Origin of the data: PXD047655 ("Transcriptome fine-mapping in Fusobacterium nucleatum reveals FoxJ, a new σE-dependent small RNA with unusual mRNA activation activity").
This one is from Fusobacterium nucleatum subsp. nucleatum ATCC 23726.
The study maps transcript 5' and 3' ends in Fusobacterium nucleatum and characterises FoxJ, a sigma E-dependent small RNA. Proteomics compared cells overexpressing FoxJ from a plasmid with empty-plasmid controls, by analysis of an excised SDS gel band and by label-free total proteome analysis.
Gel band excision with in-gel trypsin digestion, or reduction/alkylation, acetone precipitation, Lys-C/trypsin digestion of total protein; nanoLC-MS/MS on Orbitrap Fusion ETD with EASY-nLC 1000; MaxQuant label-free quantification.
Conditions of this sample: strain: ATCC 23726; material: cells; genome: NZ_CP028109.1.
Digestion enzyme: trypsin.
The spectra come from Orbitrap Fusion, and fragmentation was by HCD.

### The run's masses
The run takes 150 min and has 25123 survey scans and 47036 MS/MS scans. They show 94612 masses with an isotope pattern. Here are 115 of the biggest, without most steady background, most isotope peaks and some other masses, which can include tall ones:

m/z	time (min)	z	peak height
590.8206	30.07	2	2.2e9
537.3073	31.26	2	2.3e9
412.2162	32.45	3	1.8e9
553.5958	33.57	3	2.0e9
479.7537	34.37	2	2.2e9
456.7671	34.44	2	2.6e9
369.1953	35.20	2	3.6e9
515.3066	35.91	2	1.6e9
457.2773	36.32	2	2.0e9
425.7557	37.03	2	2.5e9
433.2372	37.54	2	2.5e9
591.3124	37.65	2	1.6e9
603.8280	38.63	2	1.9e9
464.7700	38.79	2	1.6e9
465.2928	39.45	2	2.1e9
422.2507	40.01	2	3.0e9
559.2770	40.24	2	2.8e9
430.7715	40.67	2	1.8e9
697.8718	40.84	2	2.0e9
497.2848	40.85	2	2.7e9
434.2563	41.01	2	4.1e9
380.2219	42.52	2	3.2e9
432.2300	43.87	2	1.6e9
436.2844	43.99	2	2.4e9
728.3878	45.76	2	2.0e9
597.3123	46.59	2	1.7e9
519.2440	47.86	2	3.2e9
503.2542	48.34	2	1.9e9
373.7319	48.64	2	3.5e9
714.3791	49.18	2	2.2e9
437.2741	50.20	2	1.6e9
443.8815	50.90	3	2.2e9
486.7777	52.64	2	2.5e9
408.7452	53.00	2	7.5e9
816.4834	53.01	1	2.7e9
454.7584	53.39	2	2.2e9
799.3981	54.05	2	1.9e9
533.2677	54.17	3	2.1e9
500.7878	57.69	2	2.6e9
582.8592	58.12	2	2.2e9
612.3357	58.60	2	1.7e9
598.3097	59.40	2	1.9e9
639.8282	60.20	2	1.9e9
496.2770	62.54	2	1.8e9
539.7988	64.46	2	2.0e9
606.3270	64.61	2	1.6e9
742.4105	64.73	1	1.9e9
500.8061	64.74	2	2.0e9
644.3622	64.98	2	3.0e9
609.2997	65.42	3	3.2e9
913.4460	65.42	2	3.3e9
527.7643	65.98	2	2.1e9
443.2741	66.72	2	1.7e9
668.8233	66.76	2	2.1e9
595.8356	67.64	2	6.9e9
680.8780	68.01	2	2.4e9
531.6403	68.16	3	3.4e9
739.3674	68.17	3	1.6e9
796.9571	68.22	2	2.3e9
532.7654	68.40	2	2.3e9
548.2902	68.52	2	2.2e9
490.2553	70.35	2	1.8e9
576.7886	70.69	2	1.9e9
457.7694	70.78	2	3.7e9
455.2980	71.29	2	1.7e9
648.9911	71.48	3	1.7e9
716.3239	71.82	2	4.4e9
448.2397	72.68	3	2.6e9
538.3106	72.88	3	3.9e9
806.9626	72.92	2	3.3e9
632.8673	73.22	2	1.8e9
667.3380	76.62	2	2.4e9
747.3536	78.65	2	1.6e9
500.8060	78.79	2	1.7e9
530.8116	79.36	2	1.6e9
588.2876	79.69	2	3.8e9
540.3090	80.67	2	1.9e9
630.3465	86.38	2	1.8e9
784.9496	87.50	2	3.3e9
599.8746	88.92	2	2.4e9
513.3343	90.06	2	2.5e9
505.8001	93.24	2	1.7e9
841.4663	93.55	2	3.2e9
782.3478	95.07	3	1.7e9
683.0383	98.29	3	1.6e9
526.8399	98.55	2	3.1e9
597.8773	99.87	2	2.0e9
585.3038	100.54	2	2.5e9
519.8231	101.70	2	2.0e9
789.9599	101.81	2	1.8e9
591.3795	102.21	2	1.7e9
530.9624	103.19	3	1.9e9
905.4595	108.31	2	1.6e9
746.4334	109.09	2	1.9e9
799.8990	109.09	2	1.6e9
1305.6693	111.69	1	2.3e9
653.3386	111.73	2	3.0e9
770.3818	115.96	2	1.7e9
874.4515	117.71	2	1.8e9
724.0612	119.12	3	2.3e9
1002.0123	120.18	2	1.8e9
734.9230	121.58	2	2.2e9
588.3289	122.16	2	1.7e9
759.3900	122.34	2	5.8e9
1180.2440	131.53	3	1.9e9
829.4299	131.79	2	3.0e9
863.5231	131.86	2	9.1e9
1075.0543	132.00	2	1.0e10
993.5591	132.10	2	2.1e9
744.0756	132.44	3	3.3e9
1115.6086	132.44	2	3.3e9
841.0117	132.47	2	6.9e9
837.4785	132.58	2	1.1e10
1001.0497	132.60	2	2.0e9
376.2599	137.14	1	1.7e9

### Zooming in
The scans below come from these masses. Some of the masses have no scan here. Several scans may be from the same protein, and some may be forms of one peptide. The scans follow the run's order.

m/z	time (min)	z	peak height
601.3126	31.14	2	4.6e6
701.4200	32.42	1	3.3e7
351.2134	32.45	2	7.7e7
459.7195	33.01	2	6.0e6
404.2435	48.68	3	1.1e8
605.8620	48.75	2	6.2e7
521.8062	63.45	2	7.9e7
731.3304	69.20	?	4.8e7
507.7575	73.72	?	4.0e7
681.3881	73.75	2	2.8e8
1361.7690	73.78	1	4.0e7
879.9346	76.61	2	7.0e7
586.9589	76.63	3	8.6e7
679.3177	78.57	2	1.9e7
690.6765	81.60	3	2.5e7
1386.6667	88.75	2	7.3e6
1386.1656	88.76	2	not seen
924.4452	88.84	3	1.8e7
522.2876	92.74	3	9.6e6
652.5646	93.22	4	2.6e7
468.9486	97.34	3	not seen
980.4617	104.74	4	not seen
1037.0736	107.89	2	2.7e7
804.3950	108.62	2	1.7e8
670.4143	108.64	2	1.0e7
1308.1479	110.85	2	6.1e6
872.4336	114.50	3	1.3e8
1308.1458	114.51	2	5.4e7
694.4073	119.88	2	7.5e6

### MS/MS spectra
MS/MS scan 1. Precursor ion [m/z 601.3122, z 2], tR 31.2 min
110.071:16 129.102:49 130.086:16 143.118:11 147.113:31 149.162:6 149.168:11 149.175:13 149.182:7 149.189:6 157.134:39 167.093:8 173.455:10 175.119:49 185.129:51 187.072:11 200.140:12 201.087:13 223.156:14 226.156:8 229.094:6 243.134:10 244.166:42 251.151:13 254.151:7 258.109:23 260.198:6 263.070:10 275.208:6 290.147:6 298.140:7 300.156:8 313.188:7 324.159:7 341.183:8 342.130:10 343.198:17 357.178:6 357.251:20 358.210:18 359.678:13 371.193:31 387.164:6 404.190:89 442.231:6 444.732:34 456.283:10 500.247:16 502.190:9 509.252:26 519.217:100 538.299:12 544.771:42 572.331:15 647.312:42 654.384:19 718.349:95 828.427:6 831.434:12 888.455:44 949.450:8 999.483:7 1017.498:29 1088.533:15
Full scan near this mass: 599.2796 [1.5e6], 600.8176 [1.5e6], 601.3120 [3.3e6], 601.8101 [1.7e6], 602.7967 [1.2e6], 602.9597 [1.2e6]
Marked peaks: y1 at 175.119; y2 at 290.147; y3 at 404.190; y4 at 519.217; y5 at 647.312; y5²⁺ at 324.159; y6 at 718.349; y6²⁺ at 359.678; y7 at 831.434; y8 at 888.455; y8²⁺ at 444.732; y9 at 1017.498; y9²⁺ at 509.252; y10 at 1088.533; y10²⁺ at 544.771; b2 at 185.129; b4 at 371.193; y3-NH3 at 387.164; y4-NH3 at 502.190; y9-H2O at 999.483; y9-H2O²⁺ at 500.247; a2 at 157.134; a4 at 343.198; int(EG) at 187.072; int(AK) at 200.140; int(AE) at 201.087; int(AEG) at 258.109; int(EGI) at 300.156
Best candidate: IAEGIAKN(+0.98)NDR
How sure: 0.98
Source protein: Oxidoreductase, NAD-binding domain protein (wlbA, D5RFG6)

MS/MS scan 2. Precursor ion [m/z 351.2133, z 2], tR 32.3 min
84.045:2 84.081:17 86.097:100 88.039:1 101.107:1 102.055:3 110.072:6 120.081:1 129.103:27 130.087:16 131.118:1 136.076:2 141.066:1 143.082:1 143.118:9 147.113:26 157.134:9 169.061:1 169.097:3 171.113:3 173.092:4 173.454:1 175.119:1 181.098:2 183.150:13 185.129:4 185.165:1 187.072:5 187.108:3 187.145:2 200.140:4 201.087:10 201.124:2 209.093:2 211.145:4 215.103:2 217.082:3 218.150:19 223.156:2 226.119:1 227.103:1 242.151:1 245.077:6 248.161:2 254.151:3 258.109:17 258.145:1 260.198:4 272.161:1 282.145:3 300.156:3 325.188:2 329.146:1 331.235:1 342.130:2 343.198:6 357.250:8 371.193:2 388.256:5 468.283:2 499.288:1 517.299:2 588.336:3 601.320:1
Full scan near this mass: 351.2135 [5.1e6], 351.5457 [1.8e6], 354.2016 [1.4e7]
Compared with scan 1, the neutral mass is about 500.20 Da lighter. The peaks in common include that scan's b2 and b4. Shifted by that mass: scan 1's y5 to 147.113 (y1 here), y6 to 218.150 (y2 here), y7 to 331.235 (y3 here), y8 to 388.256 (y4 here), y9 to 517.299 (y5 here).
Marked peaks: y1 at 147.113; y2 at 218.150; y3 at 331.235; y4 at 388.256; y5 at 517.299; y6 at 588.336; b2 at 185.129; b4 at 371.193; y1-H2O at 129.103; y1-NH3 at 130.087; y2-H2O at 200.140; y2-NH3 at 201.124; y5-H2O at 499.288; a2 at 157.134; a4 at 343.198; int(GI-CO) at 143.118; int(EG-H2O) at 169.061; int(GI) at 171.113; int(AE-CO) at 173.092; int(EG) at 187.072; int(AE) at 201.087; int(GIA) at 242.151; int(AEG) at 258.109; int(EGI-H2O) at 282.145; int(EGI) at 300.156; immonium E-H2O at 84.045; immonium K-NH3 at 84.081; immonium L/I at 86.097; immonium K at 101.107; immonium E at 102.055
Best candidate: IAEGIAK
How sure: 0.99
Source protein: Oxidoreductase, NAD-binding domain protein (wlbA, D5RFG6)

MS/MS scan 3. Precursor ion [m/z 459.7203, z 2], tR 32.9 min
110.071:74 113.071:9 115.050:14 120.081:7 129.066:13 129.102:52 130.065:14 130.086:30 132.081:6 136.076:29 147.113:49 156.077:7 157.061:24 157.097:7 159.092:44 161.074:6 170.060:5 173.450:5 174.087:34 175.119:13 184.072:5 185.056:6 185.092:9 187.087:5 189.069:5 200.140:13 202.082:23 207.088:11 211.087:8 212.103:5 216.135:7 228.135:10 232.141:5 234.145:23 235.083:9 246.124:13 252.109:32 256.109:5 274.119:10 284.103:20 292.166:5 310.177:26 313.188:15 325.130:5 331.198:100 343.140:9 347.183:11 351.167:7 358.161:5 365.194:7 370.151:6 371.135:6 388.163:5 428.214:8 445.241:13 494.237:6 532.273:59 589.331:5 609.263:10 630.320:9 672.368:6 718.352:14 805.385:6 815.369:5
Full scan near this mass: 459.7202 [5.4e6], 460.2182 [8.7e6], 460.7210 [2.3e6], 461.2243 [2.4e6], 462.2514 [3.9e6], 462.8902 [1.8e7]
Marked peaks: y1 at 147.113; y2 at 310.177; b2 at 252.109; b3 at 365.194; b4 at 494.237; b5 at 609.263; y1-H2O at 129.102; y1-NH3 at 130.086; y2-H2O at 292.166; b2-NH3 at 235.083; b3-H2O at 347.183; int(LED) at 358.161; immonium H at 110.071; immonium Y at 136.076
Best candidate: HNLEDYK
How sure: 0.99
Source protein: Antioxidant, AhpC/TSA family (tlpA, D5RCH4)
Further peaks fit a co-eluting peptide: NSWSNPSK (2+, m/z 460.22): b2 at 202.082; y2 at 234.145; y3 at 331.198; b3 at 388.163; y4 at 445.241; y5 at 532.273; y6 at 718.352; y7 at 805.385

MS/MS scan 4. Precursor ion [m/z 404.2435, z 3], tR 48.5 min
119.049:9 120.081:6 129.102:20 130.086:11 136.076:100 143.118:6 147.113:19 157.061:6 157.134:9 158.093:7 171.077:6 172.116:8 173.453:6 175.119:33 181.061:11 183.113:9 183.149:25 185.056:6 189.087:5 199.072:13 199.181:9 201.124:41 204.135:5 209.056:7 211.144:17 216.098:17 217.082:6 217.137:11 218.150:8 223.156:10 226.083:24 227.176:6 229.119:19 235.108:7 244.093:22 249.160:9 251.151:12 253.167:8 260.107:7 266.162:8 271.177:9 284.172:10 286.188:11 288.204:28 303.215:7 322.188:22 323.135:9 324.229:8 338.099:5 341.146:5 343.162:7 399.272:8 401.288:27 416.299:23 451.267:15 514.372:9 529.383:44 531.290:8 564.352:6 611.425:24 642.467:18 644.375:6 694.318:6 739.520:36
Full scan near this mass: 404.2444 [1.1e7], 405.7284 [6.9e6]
Marked peaks: y1 at 147.113; y2 at 303.215; y3 at 416.299; y4 at 529.383; y5 at 642.467; y6 at 739.520; b2 at 229.119; b3 at 343.162; y1-H2O at 129.102; y1-NH3 at 130.086; y2-NH3 at 286.188; y3-NH3 at 399.272; a2 at 201.124; int(NEP-H2O) at 323.135; int(PII) at 324.229; int(NEP) at 341.146
Best candidate: VENEPIIIRK
How sure: 0.99
Source protein: phosphoenolpyruvate--glycerone phosphotransferase (dhaK, D5RCT7)

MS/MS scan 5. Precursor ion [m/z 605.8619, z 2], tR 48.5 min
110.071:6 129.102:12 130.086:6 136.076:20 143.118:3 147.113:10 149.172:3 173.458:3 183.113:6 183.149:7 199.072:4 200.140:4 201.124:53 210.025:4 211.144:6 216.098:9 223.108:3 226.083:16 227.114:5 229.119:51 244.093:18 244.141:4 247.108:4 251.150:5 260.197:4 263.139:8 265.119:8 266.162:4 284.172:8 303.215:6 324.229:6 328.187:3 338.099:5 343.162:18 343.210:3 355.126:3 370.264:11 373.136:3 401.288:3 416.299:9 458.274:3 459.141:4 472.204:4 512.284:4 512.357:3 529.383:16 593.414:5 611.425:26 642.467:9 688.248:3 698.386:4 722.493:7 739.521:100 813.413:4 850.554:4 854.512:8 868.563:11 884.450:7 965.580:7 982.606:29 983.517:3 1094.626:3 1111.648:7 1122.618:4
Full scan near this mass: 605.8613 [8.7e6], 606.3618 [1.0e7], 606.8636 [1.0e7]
Same neutral mass as scan 4, at another charge and at about the same time. Shared peaks include that scan's b2, b3, y1, y2, y3, y4, y5 and y6.
Marked peaks: y1 at 147.113; y2 at 303.215; y3 at 416.299; y4 at 529.383; y5 at 642.467; y6 at 739.521; y6²⁺ at 370.264; y7 at 868.563; y8 at 982.606; y9 at 1111.648; b2 at 229.119; b3 at 343.162; b4 at 472.204; y1-H2O at 129.102; y1-NH3 at 130.086; y4-NH3 at 512.357; y6-NH3 at 722.493; y7-H2O at 850.554; y8-NH3 at 965.580; y9-NH3 at 1094.626; a2 at 201.124; int(PI-CO) at 183.149; int(PI) at 211.144; int(EN-CO) at 216.098; int(EN-H2O) at 226.083; int(EN) at 244.093; int(PII) at 324.229; int(ENE-H2O) at 355.126; int(ENE) at 373.136; int(PIIIR) at 593.414
Best candidate: VENEPIIIRK
How sure: 0.99
Source protein: phosphoenolpyruvate--glycerone phosphotransferase (dhaK, D5RCT7)

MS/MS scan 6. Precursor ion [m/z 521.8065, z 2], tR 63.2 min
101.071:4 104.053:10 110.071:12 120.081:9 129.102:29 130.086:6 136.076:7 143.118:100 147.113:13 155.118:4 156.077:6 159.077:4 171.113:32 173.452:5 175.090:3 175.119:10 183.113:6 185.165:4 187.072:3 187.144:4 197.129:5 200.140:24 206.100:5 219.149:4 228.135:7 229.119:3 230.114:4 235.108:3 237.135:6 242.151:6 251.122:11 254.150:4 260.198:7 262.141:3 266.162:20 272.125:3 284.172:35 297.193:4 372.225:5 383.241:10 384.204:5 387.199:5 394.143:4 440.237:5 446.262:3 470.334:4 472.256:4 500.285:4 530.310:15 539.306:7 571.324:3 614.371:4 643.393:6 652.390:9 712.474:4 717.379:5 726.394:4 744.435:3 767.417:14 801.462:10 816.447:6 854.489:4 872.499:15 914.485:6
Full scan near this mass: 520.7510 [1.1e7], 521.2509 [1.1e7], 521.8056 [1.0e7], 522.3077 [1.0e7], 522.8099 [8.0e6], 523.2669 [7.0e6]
Marked peaks: y1 at 147.113; y2 at 284.172; y3 at 383.241; y4 at 530.310; y5 at 643.393; y6 at 744.435; y7 at 801.462; y8 at 872.499; b2 at 171.113; b3 at 242.151; y1-H2O at 129.102; y1-NH3 at 130.086; y2-H2O at 266.162; y8-H2O at 854.489; a2 at 143.118; int(GT) at 159.077; int(AGT) at 230.114; int(VH) at 237.135; int(FVH) at 384.204; immonium H at 110.071; immonium F at 120.081
Best candidate: GIAGTIFVHK
How sure: 0.99
Source protein: phosphoenolpyruvate--glycerone phosphotransferase (dhaK, D5RCT7)

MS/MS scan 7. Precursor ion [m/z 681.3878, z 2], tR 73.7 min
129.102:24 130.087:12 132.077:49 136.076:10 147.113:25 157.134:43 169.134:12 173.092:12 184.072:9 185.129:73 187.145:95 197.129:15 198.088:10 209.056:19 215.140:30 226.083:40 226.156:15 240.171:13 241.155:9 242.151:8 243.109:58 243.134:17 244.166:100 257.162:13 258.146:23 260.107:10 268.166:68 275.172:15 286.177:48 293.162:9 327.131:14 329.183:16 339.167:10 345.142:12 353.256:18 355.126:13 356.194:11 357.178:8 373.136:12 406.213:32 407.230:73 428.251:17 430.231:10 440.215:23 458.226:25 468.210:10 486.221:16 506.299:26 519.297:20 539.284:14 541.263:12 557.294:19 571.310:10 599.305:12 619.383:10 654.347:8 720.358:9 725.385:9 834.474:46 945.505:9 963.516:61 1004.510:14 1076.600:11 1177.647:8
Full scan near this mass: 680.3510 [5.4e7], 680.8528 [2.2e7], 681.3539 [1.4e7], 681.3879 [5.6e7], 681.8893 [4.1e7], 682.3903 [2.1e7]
Marked peaks: y1 at 147.113; y2 at 244.166; y3 at 407.230; y4 at 506.299; y5 at 619.383; y8 at 834.474; y9 at 963.516; y10 at 1076.600; y11 at 1177.647; b2 at 185.129; b3 at 286.177; y1-H2O at 129.102; y1-NH3 at 130.087; y2-H2O at 226.156; y9-H2O at 945.505; b3-H2O at 268.166; b7-H2O at 654.347; b8-H2O at 725.385; a2 at 157.134; int(AT) at 173.092; int(TI-CO) at 187.145; int(TI-H2O) at 197.129; int(TI) at 215.140; int(IE) at 243.134; int(GSAI) at 329.183; int(EGSA) at 345.142; immonium Y at 136.076
Best candidate: IATIEGSAIVYPK
How sure: 0.99
Source protein: Oxidoreductase, NAD-binding domain protein (wlbA, D5RFG6)
Further peaks fit a co-eluting peptide: NQIEENLLMQK (2+, m/z 680.35): b2 at 243.109; y2 at 275.172; b3 at 356.194; y3 at 406.213; y4 at 519.297; y8 at 1004.510

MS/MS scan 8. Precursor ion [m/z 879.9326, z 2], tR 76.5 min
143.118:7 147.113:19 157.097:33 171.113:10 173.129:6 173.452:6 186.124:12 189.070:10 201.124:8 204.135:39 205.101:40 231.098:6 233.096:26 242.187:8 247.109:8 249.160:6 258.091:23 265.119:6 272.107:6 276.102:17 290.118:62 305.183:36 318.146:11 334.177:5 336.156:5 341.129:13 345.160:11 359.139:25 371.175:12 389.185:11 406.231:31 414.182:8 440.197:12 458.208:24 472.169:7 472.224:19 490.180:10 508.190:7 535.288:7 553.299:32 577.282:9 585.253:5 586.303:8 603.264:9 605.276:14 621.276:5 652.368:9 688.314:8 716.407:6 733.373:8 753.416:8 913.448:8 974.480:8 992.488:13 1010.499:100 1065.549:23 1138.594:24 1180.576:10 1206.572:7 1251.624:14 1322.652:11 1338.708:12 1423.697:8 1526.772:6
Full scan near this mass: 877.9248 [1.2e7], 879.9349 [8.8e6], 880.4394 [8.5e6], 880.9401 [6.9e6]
Marked peaks: y1 at 147.113; y2 at 204.135; y3 at 305.183; y4 at 406.231; y5 at 553.299; y6 at 652.368; y7 at 753.416; y8 at 913.448; y9 at 1010.499; y10 at 1138.594; y12 at 1338.708; y14 at 1526.772; b2 at 233.096; b3 at 290.118; b5 at 508.190; b6 at 621.276; b11 at 1206.572; y2-H2O at 186.124; y5-H2O at 535.288; y9-H2O at 992.488; b3-H2O at 272.107; b5-H2O at 490.180; b6-H2O at 603.264; a2 at 205.101; int(SL-CO) at 173.129; int(MG) at 189.070; int(SL) at 201.124; int(LK) at 242.187; int(PC(+57.02)) at 258.091; int(GMS) at 276.102; int(PC(+57.02)T-H2O) at 341.129; int(PC(+57.02)T) at 359.139; int(GMSL) at 389.185; int(PC(+57.02)TV) at 458.208; int(PC(+57.02)TVF) at 605.276
Best candidate: TMGMSLKPC(+57.02)TVFTTGK
How sure: 0.99
Source protein: phosphoenolpyruvate--glycerone phosphotransferase (dhaK, D5RCT7)

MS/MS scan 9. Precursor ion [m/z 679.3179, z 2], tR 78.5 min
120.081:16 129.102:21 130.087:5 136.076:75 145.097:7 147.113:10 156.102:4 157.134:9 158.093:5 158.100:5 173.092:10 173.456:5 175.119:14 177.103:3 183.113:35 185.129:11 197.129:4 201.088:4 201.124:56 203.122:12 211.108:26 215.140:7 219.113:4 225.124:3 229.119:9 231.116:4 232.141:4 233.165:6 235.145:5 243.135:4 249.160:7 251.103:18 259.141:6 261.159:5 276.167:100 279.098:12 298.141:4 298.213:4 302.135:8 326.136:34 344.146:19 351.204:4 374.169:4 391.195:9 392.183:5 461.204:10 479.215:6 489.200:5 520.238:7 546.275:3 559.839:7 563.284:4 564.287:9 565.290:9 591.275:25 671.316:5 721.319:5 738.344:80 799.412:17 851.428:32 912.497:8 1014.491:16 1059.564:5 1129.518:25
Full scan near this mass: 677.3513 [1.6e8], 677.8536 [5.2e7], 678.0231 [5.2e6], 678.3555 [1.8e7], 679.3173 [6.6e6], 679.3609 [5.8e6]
Marked peaks: y1 at 175.119; y2 at 276.167; y3 at 391.195; y4 at 520.238; y5 at 591.275; y6 at 738.344; y7 at 851.428; y8 at 1014.491; y9 at 1129.518; b2 at 229.119; b3 at 344.146; y1-NH3 at 158.093; y2-NH3 at 259.141; y3-NH3 at 374.169; y6-NH3 at 721.319; b2-H2O at 211.108; b3-H2O at 326.136; b4-H2O at 489.200; a2 at 201.124; int(AE-CO) at 173.092; int(AE) at 201.088; int(FA) at 219.113; int(IF-CO) at 233.165; int(DY-CO) at 251.103; int(IF) at 261.159; int(DY) at 279.098; int(DYI) at 392.183; immonium F at 120.081; immonium Y at 136.076
Best candidate: EVDYIFAEDTR
How sure: 0.99
Source protein: Ribosomal RNA small subunit methyltransferase I (rsmI, D5RD52)

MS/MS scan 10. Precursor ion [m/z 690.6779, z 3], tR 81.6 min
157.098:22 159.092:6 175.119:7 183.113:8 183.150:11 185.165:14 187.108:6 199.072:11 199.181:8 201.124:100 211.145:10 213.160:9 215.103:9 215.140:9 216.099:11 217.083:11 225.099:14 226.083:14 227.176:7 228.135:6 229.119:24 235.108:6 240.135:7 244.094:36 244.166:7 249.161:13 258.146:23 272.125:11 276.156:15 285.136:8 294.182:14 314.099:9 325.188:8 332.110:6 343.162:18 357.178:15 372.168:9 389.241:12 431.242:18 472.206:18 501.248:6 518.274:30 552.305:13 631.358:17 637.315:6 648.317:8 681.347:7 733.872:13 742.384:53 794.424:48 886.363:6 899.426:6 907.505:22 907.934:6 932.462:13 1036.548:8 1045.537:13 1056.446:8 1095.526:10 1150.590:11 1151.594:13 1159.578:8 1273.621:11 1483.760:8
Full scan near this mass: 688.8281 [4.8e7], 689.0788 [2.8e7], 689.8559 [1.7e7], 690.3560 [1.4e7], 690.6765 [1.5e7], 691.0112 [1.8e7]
Marked peaks: y2 at 276.156; y3 at 389.241; y4 at 552.305; y5 at 681.347; y8 at 1045.537; y9 at 1159.578; y10 at 1273.621; y10²⁺ at 637.315; y12 at 1483.760; y12²⁺ at 742.384; y15²⁺ at 907.934; b2 at 157.098; y2-H2O at 258.146; y12-NH3²⁺ at 733.872; y15-NH3²⁺ at 899.426; int(GVD) at 272.125; int(DTD-H2O) at 314.099; int(PLN) at 325.188; int(DTD) at 332.110; int(NLE) at 357.178
Best candidate: VGVDTDPLNNHNLEYLEK
How sure: 0.99
Source protein: Hydrolase, NUDIX family (HMPREF0397_0577, D5RBJ2)
Further peaks fit a co-eluting peptide: DINEIYISHFK (2+, m/z 689.86): b2 at 229.119; y2 at 294.182; b3 at 343.162; y3 at 431.242; b4 at 472.206; y4 at 518.274; y5 at 631.358; y6 at 794.424; y7 at 907.505; y8 at 1036.548; y9 at 1150.590

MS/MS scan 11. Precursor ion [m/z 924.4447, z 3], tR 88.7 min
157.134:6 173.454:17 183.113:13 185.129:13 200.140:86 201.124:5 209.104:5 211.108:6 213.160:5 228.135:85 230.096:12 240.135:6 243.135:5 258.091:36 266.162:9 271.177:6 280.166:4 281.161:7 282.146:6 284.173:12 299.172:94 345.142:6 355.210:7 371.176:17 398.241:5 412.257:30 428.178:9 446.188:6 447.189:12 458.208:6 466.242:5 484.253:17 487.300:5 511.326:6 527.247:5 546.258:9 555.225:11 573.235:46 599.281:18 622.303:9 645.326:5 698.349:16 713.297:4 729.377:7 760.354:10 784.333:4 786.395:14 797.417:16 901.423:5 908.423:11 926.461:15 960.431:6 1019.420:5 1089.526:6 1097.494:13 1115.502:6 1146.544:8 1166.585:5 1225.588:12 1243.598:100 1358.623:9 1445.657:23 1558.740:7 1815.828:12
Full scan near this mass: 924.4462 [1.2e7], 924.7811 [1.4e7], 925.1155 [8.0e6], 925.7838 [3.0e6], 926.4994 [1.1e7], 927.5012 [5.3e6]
Marked peaks: y2 at 284.173; y3 at 355.210; y4 at 484.253; y5 at 599.281; y6 at 698.349; y7 at 797.417; y8 at 926.461; y9 at 1089.526; y10 at 1146.544; y11 at 1243.598; y11²⁺ at 622.303; y12 at 1358.623; y13 at 1445.657; y14 at 1558.740; y16 at 1815.828; y16²⁺ at 908.423; b2 at 228.135; b3 at 299.172; b4 at 412.257; b5 at 511.326; y2-H2O at 266.162; y4-H2O at 466.242; y11-H2O at 1225.588; b2-NH3 at 211.108; b3-H2O at 281.161; b3-NH3 at 282.146; a2 at 200.140; a3 at 271.177; int(IA-CO) at 157.134; int(VT-H2O) at 183.113; int(IA) at 185.129; int(VT) at 201.124; int(AH) at 209.104; int(LV) at 213.160; int(PC(+57.02)-CO) at 230.096; int(PC(+57.02)) at 258.091; int(TDAG) at 345.142; int(PC(+57.02)I) at 371.176; int(PGYE) at 447.189; int(PC(+57.02)IS) at 458.208; int(PGYEV) at 546.258; int(PC(+57.02)ISD) at 573.235; int(PGYEVV) at 645.326
Best candidate: NIALVTDAGTPC(+57.02)ISDPGYEVVDEAHK
How sure: 0.99
Source protein: Ribosomal RNA small subunit methyltransferase I (rsmI, D5RD52)

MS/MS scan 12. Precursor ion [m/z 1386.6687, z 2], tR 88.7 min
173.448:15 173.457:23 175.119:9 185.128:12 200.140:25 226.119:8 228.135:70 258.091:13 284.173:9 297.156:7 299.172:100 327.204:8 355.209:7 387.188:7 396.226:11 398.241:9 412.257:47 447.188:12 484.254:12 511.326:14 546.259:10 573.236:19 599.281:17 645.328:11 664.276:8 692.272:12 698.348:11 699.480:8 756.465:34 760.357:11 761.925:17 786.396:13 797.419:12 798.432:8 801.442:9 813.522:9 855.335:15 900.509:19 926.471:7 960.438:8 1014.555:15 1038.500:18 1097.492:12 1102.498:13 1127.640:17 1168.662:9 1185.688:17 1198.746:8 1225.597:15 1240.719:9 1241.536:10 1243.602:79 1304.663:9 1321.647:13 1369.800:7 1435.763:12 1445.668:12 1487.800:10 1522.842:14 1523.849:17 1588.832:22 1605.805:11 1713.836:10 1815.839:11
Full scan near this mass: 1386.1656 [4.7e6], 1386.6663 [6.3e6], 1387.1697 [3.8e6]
Marked peaks: y2 at 284.173; y3 at 355.209; y4 at 484.254; y5 at 599.281; y6 at 698.348; y7 at 797.419; y8 at 926.471; y11 at 1243.602; y13 at 1445.668; y16 at 1815.839; b2 at 228.135; b3 at 299.172; b4 at 412.257; b5 at 511.326; b8 at 798.432; y11-H2O at 1225.597; a2 at 200.140; int(IA) at 185.128; int(PC(+57.02)) at 258.091; int(VTDA) at 387.188; int(PGYE) at 447.188; int(PGYEV) at 546.259; int(PC(+57.02)ISD) at 573.236; int(PGYEVV) at 645.328
Best candidate: NIALVTDAGTPC(+57.02)ISDPGYEVVDEAHK picked at isotope +1
How sure: 0.99
Source protein: Ribosomal RNA small subunit methyltransferase I (rsmI, D5RD52)

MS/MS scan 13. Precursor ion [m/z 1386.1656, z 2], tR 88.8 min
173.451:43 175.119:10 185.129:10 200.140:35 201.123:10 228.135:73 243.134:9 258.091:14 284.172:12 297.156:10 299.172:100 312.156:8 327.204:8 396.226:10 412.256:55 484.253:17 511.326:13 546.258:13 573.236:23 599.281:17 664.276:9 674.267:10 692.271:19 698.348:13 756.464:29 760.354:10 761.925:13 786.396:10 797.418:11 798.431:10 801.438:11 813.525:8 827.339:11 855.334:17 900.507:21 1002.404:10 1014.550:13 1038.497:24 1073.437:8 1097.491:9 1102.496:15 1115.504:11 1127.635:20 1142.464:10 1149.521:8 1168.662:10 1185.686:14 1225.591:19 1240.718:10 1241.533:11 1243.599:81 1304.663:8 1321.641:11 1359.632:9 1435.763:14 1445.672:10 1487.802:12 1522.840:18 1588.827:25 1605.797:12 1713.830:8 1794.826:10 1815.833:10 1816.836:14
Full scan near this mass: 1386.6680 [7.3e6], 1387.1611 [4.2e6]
Same neutral mass as scan 11, in a different charge state and at about the same time. Recurring here: scan 11's b5, y2, y4, y5, y6, y7, y11 and y16.
Marked peaks: y2 at 284.172; y4 at 484.253; y5 at 599.281; y6 at 698.348; y7 at 797.418; y11 at 1243.599; y16 at 1815.833; b2 at 228.135; b3 at 299.172; b4 at 412.256; b5 at 511.326; b8 at 798.431; y11-H2O at 1225.591; a2 at 200.140; int(IA) at 185.129; int(VT) at 201.123; int(PC(+57.02)) at 258.091; int(PGYEV) at 546.258; int(PC(+57.02)ISD) at 573.236; y16 M+1 at 1816.836
Best candidate: NIALVTDAGTPC(+57.02)ISDPGYEVVDEAHK
How sure: 0.99
Source protein: Ribosomal RNA small subunit methyltransferase I (rsmI, D5RD52)

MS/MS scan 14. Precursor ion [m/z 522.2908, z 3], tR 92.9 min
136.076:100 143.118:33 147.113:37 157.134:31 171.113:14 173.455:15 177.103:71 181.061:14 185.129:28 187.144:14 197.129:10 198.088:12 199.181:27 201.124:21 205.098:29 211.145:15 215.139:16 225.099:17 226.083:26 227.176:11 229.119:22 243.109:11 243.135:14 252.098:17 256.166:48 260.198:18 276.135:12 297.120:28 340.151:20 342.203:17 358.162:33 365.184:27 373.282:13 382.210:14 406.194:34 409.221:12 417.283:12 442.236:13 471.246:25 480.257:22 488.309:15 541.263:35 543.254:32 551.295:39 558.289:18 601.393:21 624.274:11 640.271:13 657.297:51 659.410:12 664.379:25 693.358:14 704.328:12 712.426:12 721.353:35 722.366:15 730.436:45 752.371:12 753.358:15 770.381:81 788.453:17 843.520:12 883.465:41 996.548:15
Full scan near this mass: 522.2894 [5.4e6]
Marked peaks: y1 at 147.113; y4 at 406.194; y5 at 543.254; y6 at 657.297; y7 at 770.381; y8 at 883.465; y8²⁺ at 442.236; y9 at 996.548; b2 at 243.109; y6-NH3 at 640.271; y7-H2O at 752.371; y7-NH3 at 753.358; b2-H2O at 225.099; b2-NH3 at 226.083; b3-NH3 at 297.120; b4-H2O at 409.221; b5-H2O at 480.257; b6-H2O at 551.295; b7-H2O at 664.379; int(AIA) at 256.166
Best candidate: QNAIAALILNHSGDK
How sure: 0.90
Source protein: Hydrolase, NUDIX family (HMPREF0397_0577, D5RBJ2)

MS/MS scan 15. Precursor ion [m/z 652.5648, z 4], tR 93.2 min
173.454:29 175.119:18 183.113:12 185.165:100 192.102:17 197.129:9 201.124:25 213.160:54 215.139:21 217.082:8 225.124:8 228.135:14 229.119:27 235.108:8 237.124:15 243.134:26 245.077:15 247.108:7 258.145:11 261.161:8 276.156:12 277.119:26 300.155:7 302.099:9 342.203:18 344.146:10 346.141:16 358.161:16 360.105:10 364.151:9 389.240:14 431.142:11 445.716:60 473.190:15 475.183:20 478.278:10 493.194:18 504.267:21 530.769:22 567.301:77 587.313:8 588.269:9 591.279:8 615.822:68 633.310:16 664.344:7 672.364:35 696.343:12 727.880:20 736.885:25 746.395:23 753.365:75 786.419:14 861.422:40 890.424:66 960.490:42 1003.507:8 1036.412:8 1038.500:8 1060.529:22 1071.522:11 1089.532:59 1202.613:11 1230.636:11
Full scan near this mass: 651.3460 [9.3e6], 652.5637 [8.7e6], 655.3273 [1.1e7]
Marked peaks: y1 at 175.119; y5 at 567.301; y6 at 696.343; y7 at 753.365; y8 at 890.424; y8²⁺ at 445.716; y9 at 1003.507; y10 at 1060.529; y10²⁺ at 530.769; y11²⁺ at 587.313; y12 at 1230.636; y12²⁺ at 615.822; y13²⁺ at 672.364; y14²⁺ at 736.885; y15²⁺ at 786.419; b2 at 217.082; b3 at 364.151; b4 at 493.194; b9 at 1036.412; y14-H2O²⁺ at 727.880; b3-H2O at 346.141; b4-H2O at 475.183; b5-H2O at 588.269; int(EV-CO) at 201.124; int(EI-CO) at 215.139; int(EI-H2O) at 225.124; int(GLG) at 228.135; int(EV) at 229.119; int(SF) at 235.108; int(EI) at 243.134; int(DE) at 245.077; int(FE) at 277.119; int(IAD) at 300.155; int(ADD) at 302.099; int(DEV) at 344.146; int(EVE) at 358.161; int(DDE) at 360.105; int(ADDE) at 431.142; int(DEVE) at 473.190
Best candidate: ESFEIADDEVEIGLGIHGEPGTHR
How sure: 0.99
Source protein: phosphoenolpyruvate--glycerone phosphotransferase (dhaK, D5RCT7)
Further peaks fit a co-eluting peptide: VLEVDLEDLEK (2+, m/z 651.35): b2 at 213.160; y2 at 276.156; b3 at 342.203; y3 at 389.240; y4 at 504.267; y5 at 633.310; y6 at 746.395; y7 at 861.422; y8 at 960.490; y9 at 1089.532; y10 at 1202.613

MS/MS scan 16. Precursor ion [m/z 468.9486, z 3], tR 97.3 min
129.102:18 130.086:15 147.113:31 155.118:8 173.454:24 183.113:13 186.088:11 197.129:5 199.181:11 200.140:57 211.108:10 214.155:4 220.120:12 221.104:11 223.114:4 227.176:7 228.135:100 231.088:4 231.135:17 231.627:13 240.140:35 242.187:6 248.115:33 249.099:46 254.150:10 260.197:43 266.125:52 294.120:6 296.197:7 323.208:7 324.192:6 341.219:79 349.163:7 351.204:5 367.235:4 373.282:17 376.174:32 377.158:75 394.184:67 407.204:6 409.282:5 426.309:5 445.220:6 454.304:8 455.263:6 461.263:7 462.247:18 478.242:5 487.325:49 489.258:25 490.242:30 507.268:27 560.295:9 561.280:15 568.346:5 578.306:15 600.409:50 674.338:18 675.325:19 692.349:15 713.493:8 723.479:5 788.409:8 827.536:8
Marked peaks: y1 at 147.113; y2 at 260.197; y3 at 373.282; y4 at 487.325; y5 at 600.409; y6 at 713.493; y7 at 827.536; b2 at 266.125; b3 at 394.184; b4 at 507.268; b5 at 578.306; b6 at 692.349; y1-H2O at 129.102; y1-NH3 at 130.086; y2-H2O at 242.187; b2-H2O at 248.115; b2-NH3 at 249.099; b3-H2O at 376.174; b3-NH3 at 377.158; b4-H2O at 489.258; b4-NH3 at 490.242; b5-H2O at 560.295; b5-NH3 at 561.280; b6-H2O at 674.338; b6-NH3 at 675.325; b7-NH3 at 788.409; int(AN) at 186.088; int(II-CO) at 199.181; int(NI-CO) at 200.140; int(II) at 227.176; int(NI) at 228.135; int(NII) at 341.219; int(IINL) at 454.304; int(NIIN) at 455.263
Best candidate: QHQIANIINLLK
How sure: 0.99
Source protein: Ribosomal RNA small subunit methyltransferase I (rsmI, D5RD52)

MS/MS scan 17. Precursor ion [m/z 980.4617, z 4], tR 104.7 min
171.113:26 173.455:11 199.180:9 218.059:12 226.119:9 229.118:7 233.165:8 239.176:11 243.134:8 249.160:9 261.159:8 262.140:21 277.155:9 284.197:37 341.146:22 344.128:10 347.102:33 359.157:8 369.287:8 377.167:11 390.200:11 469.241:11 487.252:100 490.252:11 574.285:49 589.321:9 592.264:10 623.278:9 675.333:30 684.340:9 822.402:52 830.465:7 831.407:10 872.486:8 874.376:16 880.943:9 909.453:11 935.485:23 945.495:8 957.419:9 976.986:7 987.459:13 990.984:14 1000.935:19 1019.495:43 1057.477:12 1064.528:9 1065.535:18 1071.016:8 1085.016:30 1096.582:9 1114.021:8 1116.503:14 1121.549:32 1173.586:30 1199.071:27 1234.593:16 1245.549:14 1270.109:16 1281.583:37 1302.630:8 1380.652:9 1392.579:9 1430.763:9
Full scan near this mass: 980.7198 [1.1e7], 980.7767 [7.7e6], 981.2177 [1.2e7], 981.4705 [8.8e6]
Marked peaks: y2 at 262.140; y4 at 390.200; y5 at 487.252; y6 at 574.285; y7 at 675.333; y8 at 822.402; y9 at 935.485; y10 at 1064.528; y11 at 1121.549; y12 at 1281.583; y13 at 1380.652; b2 at 171.113; b3 at 284.197; b12 at 1065.535; b18²⁺ at 831.407; b19²⁺ at 880.943; b20²⁺ at 909.453; b21²⁺ at 990.984; b22²⁺ at 1019.495; b23²⁺ at 1085.016; b25²⁺ at 1199.071; b26²⁺ at 1234.593; b27²⁺ at 1270.109; y5-H2O at 469.241; int(C(+57.02)G) at 218.059; int(PGA) at 226.119; int(LD) at 229.118; int(IF-CO) at 233.165; int(EI) at 243.134; int(IF) at 261.159; int(PGAD) at 341.146; int(C(+57.02)GE) at 347.102
Best candidate: VALISGGGSGHEPAHAGYVGYGMLDAAVC(+57.02)GEIFTSPGADK
How sure: 0.90
Source protein: phosphoenolpyruvate--glycerone phosphotransferase (dhaK, D5RCT7)
Further peaks fit a co-eluting peptide: MENLRDDIEEM(+15.99)IEEPMDIQVIDDK (3+, m/z 979.44): y3 at 377.167; y4 at 490.252; y5 at 589.321; y7 at 830.465; b7 at 874.376; y8 at 945.495; b8 at 987.459; b9 at 1116.503; y10 at 1173.586; b10 at 1245.549; y11 at 1302.630; b11 at 1392.579

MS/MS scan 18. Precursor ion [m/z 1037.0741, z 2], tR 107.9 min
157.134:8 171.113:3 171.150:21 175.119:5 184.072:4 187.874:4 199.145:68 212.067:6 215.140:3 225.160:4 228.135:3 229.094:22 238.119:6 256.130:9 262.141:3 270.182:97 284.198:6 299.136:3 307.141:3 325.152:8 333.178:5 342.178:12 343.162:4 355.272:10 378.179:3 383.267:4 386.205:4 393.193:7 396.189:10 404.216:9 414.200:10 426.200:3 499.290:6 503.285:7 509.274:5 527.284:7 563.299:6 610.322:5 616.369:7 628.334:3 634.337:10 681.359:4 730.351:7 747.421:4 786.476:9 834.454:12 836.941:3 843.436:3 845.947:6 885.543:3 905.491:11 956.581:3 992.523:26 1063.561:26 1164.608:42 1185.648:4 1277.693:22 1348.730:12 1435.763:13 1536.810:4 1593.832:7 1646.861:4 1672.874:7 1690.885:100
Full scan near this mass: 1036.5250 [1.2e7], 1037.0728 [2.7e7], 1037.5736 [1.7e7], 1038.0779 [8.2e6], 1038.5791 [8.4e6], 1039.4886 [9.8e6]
Marked peaks: y1 at 175.119; y3 at 393.193; y5 at 563.299; y6 at 634.337; y7 at 747.421; y8 at 834.454; y9 at 905.491; y10 at 992.523; y11 at 1063.561; y12 at 1164.608; y13 at 1277.693; y14 at 1348.730; y15 at 1435.763; y16 at 1536.810; y17 at 1593.832; y18 at 1690.885; y18²⁺ at 845.947; b2 at 199.145; b3 at 270.182; b4 at 383.267; y18-H2O at 1672.874; y18-H2O²⁺ at 836.941; a2 at 171.150; a4 at 355.272; int(VA) at 171.113; int(LT) at 215.140; int(PGT-H2O) at 238.119; int(PGT) at 256.130; int(VAI) at 284.198; int(PGTS) at 343.162; int(PGTSA) at 414.200; int(PGTSAL) at 527.284
Best candidate: VVAIPGTSALTASASIAGISMR
How sure: 0.99
Source protein: Ribosomal RNA small subunit methyltransferase I (rsmI, D5RD52)

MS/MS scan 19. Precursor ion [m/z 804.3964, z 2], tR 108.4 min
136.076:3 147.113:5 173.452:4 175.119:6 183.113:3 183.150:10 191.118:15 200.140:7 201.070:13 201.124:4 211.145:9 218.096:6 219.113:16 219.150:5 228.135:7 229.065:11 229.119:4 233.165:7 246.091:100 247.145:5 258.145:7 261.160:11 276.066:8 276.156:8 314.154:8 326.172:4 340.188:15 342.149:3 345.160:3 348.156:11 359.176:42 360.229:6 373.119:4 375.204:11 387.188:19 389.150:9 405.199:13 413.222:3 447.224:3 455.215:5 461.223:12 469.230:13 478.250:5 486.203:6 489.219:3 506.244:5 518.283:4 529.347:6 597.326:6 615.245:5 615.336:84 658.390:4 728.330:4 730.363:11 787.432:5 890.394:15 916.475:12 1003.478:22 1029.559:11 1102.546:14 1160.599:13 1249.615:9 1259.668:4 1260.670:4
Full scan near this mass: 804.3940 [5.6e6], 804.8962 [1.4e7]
Marked peaks: y1 at 147.113; y2 at 276.156; y3 at 405.199; y4 at 518.283; y5 at 615.336; y6 at 730.363; y7 at 890.394; y8 at 1003.478; y9 at 1102.546; y10 at 1249.615; b2 at 246.091; b3 at 359.176; b4 at 506.244; y2-H2O at 258.145; y3-H2O at 387.188; y5-H2O at 597.326; b2-NH3 at 229.065; b3-NH3 at 342.149; b4-NH3 at 489.219; a2 at 218.096; a4 at 478.250; int(PI-CO) at 183.150; int(NL-CO) at 200.140; int(PI) at 211.145; int(FV-CO) at 219.150; int(NL) at 228.135; int(LF-CO) at 233.165; int(FV) at 247.145; int(LF) at 261.160; int(C(+57.02)D) at 276.066; int(DPI) at 326.172; int(PIE) at 340.188; int(LFV) at 360.229; int(C(+57.02)DP) at 373.119; int(NLF) at 375.204; int(LC(+57.02)D) at 389.150; int(DPIE) at 455.215; int(PIEE) at 469.230; int(LC(+57.02)DP) at 486.203
Best candidate: MNLFVLC(+57.02)DPIEEK
How sure: 0.99
Source protein: Oxidoreductase, NAD-binding domain protein (wlbA, D5RFG6)

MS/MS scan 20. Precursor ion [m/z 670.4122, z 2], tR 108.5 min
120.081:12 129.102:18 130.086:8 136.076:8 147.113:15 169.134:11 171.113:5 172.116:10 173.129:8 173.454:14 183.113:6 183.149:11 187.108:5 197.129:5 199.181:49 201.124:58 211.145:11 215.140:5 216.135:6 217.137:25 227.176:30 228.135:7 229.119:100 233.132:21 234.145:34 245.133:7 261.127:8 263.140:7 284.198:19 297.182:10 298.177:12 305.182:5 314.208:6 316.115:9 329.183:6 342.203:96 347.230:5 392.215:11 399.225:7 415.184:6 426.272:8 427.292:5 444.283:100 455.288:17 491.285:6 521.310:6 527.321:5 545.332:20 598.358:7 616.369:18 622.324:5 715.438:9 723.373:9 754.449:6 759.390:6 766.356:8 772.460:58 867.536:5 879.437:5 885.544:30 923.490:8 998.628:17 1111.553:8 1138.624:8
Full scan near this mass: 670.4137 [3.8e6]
Marked peaks: y1 at 147.113; y2 at 234.145; y3 at 347.230; y4 at 444.283; y5 at 545.332; y6 at 616.369; y7 at 715.438; y8 at 772.460; y9 at 885.544; y10 at 998.628; b2 at 229.119; b3 at 342.203; b4 at 455.288; y1-H2O at 129.102; y1-NH3 at 130.086; y2-H2O at 216.135; y4-H2O at 426.272; y5-H2O at 527.321; y6-H2O at 598.358; y8-H2O at 754.449; y9-H2O at 867.536; a2 at 201.124; a3 at 314.208; a4 at 427.292; int(LG) at 171.113; int(PI-CO) at 183.149; int(LI-CO) at 199.181; int(PI) at 211.145; int(LI) at 227.176; int(GVA) at 228.135; int(ILG) at 284.198; int(PIS) at 298.177; int(GVAT) at 329.183; int(TPIS) at 399.225
Best candidate: DLIILGVATPISK
How sure: 0.99
Source protein: Antioxidant, AhpC/TSA family (tlpA, D5RCH4)

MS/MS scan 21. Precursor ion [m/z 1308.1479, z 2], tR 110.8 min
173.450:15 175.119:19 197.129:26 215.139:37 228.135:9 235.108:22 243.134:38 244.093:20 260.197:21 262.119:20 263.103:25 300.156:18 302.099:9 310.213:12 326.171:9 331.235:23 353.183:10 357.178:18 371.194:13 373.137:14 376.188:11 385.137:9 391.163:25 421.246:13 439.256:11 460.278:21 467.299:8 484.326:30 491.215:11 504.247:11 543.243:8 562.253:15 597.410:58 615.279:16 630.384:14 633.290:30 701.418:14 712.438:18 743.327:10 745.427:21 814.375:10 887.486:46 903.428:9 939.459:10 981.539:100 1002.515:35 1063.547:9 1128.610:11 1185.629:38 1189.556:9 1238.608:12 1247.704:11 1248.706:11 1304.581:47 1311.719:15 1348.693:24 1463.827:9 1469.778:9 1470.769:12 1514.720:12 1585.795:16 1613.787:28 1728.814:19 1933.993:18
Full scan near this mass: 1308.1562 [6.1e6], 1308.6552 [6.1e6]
Marked peaks: y2 at 260.197; y3 at 331.235; y4 at 460.278; y6 at 630.384; y7 at 701.418; y9 at 887.486; y10 at 1002.515; y13 at 1311.719; b2 at 263.103; b3 at 376.188; b4 at 491.215; b5 at 562.253; b10 at 1189.556; b11 at 1304.581; b13 at 1514.720; b14 at 1613.787; b15 at 1728.814; a2 at 235.108; a14 at 1585.795; int(LDA) at 300.156; int(DGE) at 302.099; int(PLV) at 310.213; int(DPL) at 326.171; int(EAGL) at 371.194; int(DGEA) at 373.137
Best candidate: DFLDALDENRDPLVDGEAGLEAIK
How sure: 0.99
Source protein: Oxidoreductase, NAD-binding domain protein (wlbA, D5RFG6)

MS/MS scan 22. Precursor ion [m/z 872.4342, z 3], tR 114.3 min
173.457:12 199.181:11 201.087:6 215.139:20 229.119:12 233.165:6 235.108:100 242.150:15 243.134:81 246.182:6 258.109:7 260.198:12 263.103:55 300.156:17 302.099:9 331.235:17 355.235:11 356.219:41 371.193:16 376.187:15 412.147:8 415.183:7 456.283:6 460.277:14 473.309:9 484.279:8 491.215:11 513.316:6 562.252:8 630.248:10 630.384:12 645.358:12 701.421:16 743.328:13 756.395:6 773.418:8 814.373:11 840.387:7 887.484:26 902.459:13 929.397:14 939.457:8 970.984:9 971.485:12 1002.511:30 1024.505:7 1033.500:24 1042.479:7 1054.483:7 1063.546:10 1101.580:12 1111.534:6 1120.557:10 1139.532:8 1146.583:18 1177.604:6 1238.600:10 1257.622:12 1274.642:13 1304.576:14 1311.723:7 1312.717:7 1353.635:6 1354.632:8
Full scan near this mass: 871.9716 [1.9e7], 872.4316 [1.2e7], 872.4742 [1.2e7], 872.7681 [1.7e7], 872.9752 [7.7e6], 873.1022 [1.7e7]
The same neutral mass as scan 21, in a different charge state, but 3 min later. Recurring here: scan 21's y2, y3, y4, y6, y7, y9, y10 and y13.
Marked peaks: y2 at 260.198; y3 at 331.235; y4 at 460.277; y6 at 630.384; y7 at 701.421; y9 at 887.484; y10 at 1002.511; y11 at 1101.580; y13 at 1311.723; y18²⁺ at 970.984; y21²⁺ at 1120.557; b2 at 263.103; b3 at 376.187; b4 at 491.215; b5 at 562.252; b11 at 1304.576; a2 at 235.108; int(AGL) at 242.150; int(GEA) at 258.109; int(LDA) at 300.156; int(DGE) at 302.099; int(EAGL) at 371.193; int(DALD) at 415.183; y18²⁺ M+1 at 971.485; y13 M+1 at 1312.717
Best candidate: DFLDALDENRDPLVDGEAGLEAIK
How sure: 0.99
Source protein: Oxidoreductase, NAD-binding domain protein (wlbA, D5RFG6)

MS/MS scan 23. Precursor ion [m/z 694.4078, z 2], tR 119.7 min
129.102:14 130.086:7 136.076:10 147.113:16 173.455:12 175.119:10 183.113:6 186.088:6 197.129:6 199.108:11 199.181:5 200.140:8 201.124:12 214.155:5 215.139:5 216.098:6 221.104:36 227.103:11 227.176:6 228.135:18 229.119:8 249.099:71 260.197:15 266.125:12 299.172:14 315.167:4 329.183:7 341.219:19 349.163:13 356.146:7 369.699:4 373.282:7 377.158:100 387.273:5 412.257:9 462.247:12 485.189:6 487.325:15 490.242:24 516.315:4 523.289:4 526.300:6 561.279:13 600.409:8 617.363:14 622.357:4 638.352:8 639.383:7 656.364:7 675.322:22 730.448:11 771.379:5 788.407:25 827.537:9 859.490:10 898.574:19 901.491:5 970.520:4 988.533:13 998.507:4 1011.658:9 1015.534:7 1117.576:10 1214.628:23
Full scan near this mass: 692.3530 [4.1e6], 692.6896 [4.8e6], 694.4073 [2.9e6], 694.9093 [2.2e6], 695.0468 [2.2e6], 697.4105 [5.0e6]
Relative to scan 16, the neutral mass is about 17.02 Da lighter. Shared peaks include that scan's y1, y2, y3, y4, y5 and y7. Moved by the same mass: that scan's b2 to 249.099, b3 to 377.158, b4 to 490.242, b5 to 561.279, b6 to 675.322.
Marked peaks: y1 at 147.113; y2 at 260.197; y3 at 373.282; y4 at 487.325; y5 at 600.409; y7 at 827.537; y8 at 898.574; y9 at 1011.658; b2 at 249.099; b3 at 377.158; b4 at 490.242; b5 at 561.279; b6 at 675.322; b7 at 788.407; b8 at 901.491; b9 at 1015.534; y1-H2O at 129.102; y1-NH3 at 130.086; b7-NH3 at 771.379; b9-NH3 at 998.507; a2 at 221.104; a3 at 349.163; a4 at 462.247; int(AN) at 186.088; int(II-CO) at 199.181; int(NI-CO) at 200.140; int(II) at 227.176; int(NI) at 228.135; int(HQ) at 266.125; int(IAN) at 299.172; int(NII) at 341.219; int(IANI) at 412.257
Best candidate: (-17.03)-QHQIANIINLLK
How sure: 0.99
Source protein: Ribosomal RNA small subunit methyltransferase I (rsmI, D5RD52)
Further peaks fit a co-eluting peptide: EVVTNILVPEEELTEIVR (3+, m/z 694.72): y1 at 175.119; b2 at 229.119; y3 at 387.273; y4 at 516.315; y5 at 617.363; b6 at 656.364; y6 at 730.448; y7 at 859.490; y8 at 988.533; y9 at 1117.576; y10 at 1214.628

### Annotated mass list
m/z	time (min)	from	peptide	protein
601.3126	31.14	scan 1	IAEGIAKN(+0.98)NDR	wlbA
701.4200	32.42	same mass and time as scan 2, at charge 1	IAEGIAK	wlbA
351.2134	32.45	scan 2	IAEGIAK	wlbA
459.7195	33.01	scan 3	HNLEDYK	tlpA
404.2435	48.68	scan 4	VENEPIIIRK	dhaK
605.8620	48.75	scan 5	VENEPIIIRK	dhaK
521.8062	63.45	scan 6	GIAGTIFVHK	dhaK
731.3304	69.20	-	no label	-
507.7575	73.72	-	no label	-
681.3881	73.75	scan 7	IATIEGSAIVYPK	wlbA
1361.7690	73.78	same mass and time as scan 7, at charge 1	IATIEGSAIVYPK	wlbA
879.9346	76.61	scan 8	TMGMSLKPC(+57.02)TVFTTGK	dhaK
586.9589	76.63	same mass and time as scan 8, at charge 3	TMGMSLKPC(+57.02)TVFTTGK	dhaK
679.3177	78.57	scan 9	EVDYIFAEDTR	rsmI
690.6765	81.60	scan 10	VGVDTDPLNNHNLEYLEK	Hydrolase, NUDIX family (D5RBJ2)
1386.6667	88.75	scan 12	NIALVTDAGTPC(+57.02)ISDPGYEVVDEAHK picked at isotope +1	rsmI
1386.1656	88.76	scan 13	NIALVTDAGTPC(+57.02)ISDPGYEVVDEAHK	rsmI
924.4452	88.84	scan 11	NIALVTDAGTPC(+57.02)ISDPGYEVVDEAHK	rsmI
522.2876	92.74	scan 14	QNAIAALILNHSGDK	Hydrolase, NUDIX family (D5RBJ2)
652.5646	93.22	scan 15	ESFEIADDEVEIGLGIHGEPGTHR	dhaK
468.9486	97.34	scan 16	QHQIANIINLLK	rsmI
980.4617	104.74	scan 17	VALISGGGSGHEPAHAGYVGYGMLDAAVC(+57.02)GEIFTSPGADK	dhaK
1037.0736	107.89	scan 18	VVAIPGTSALTASASIAGISMR	rsmI
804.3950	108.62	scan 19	MNLFVLC(+57.02)DPIEEK	wlbA
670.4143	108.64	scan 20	DLIILGVATPISK	tlpA
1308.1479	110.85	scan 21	DFLDALDENRDPLVDGEAGLEAIK	wlbA
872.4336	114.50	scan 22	DFLDALDENRDPLVDGEAGLEAIK	wlbA
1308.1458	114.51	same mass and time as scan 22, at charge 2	DFLDALDENRDPLVDGEAGLEAIK	wlbA
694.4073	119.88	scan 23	(-17.03)-QHQIANIINLLK	rsmI

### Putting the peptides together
- Scans 1, 2, 7, 19, 21 and 22: 5 peptides of Oxidoreductase, NAD-binding domain protein (wlbA, D5RFG6). These scans cover residues 16-39, 234-246 and 306-329 of its 359 residues.
- Scans 3 and 20: 2 peptides of Antioxidant, AhpC/TSA family (tlpA, D5RCH4). These scans cover residues 46-52 and 88-100 of its 181 residues.
- Scans 4, 5, 6, 8, 15 and 17: 5 peptides of phosphoenolpyruvate--glycerone phosphotransferase (dhaK, D5RCT7). These scans cover residues 30-39, 46-85, 149-158 and 186-225 of its 328 residues.
- Scans 9, 11, 12, 13, 16, 18 and 23: 4 peptides of Ribosomal RNA small subunit methyltransferase I (rsmI, D5RD52). These scans cover residues 25-35, 59-70, 74-99 and 104-125 of its 235 residues.
- Scans 10 and 14: 2 peptides of Hydrolase, NUDIX family (HMPREF0397_0577, D5RBJ2). These scans cover residues 14-46 of its 171 residues.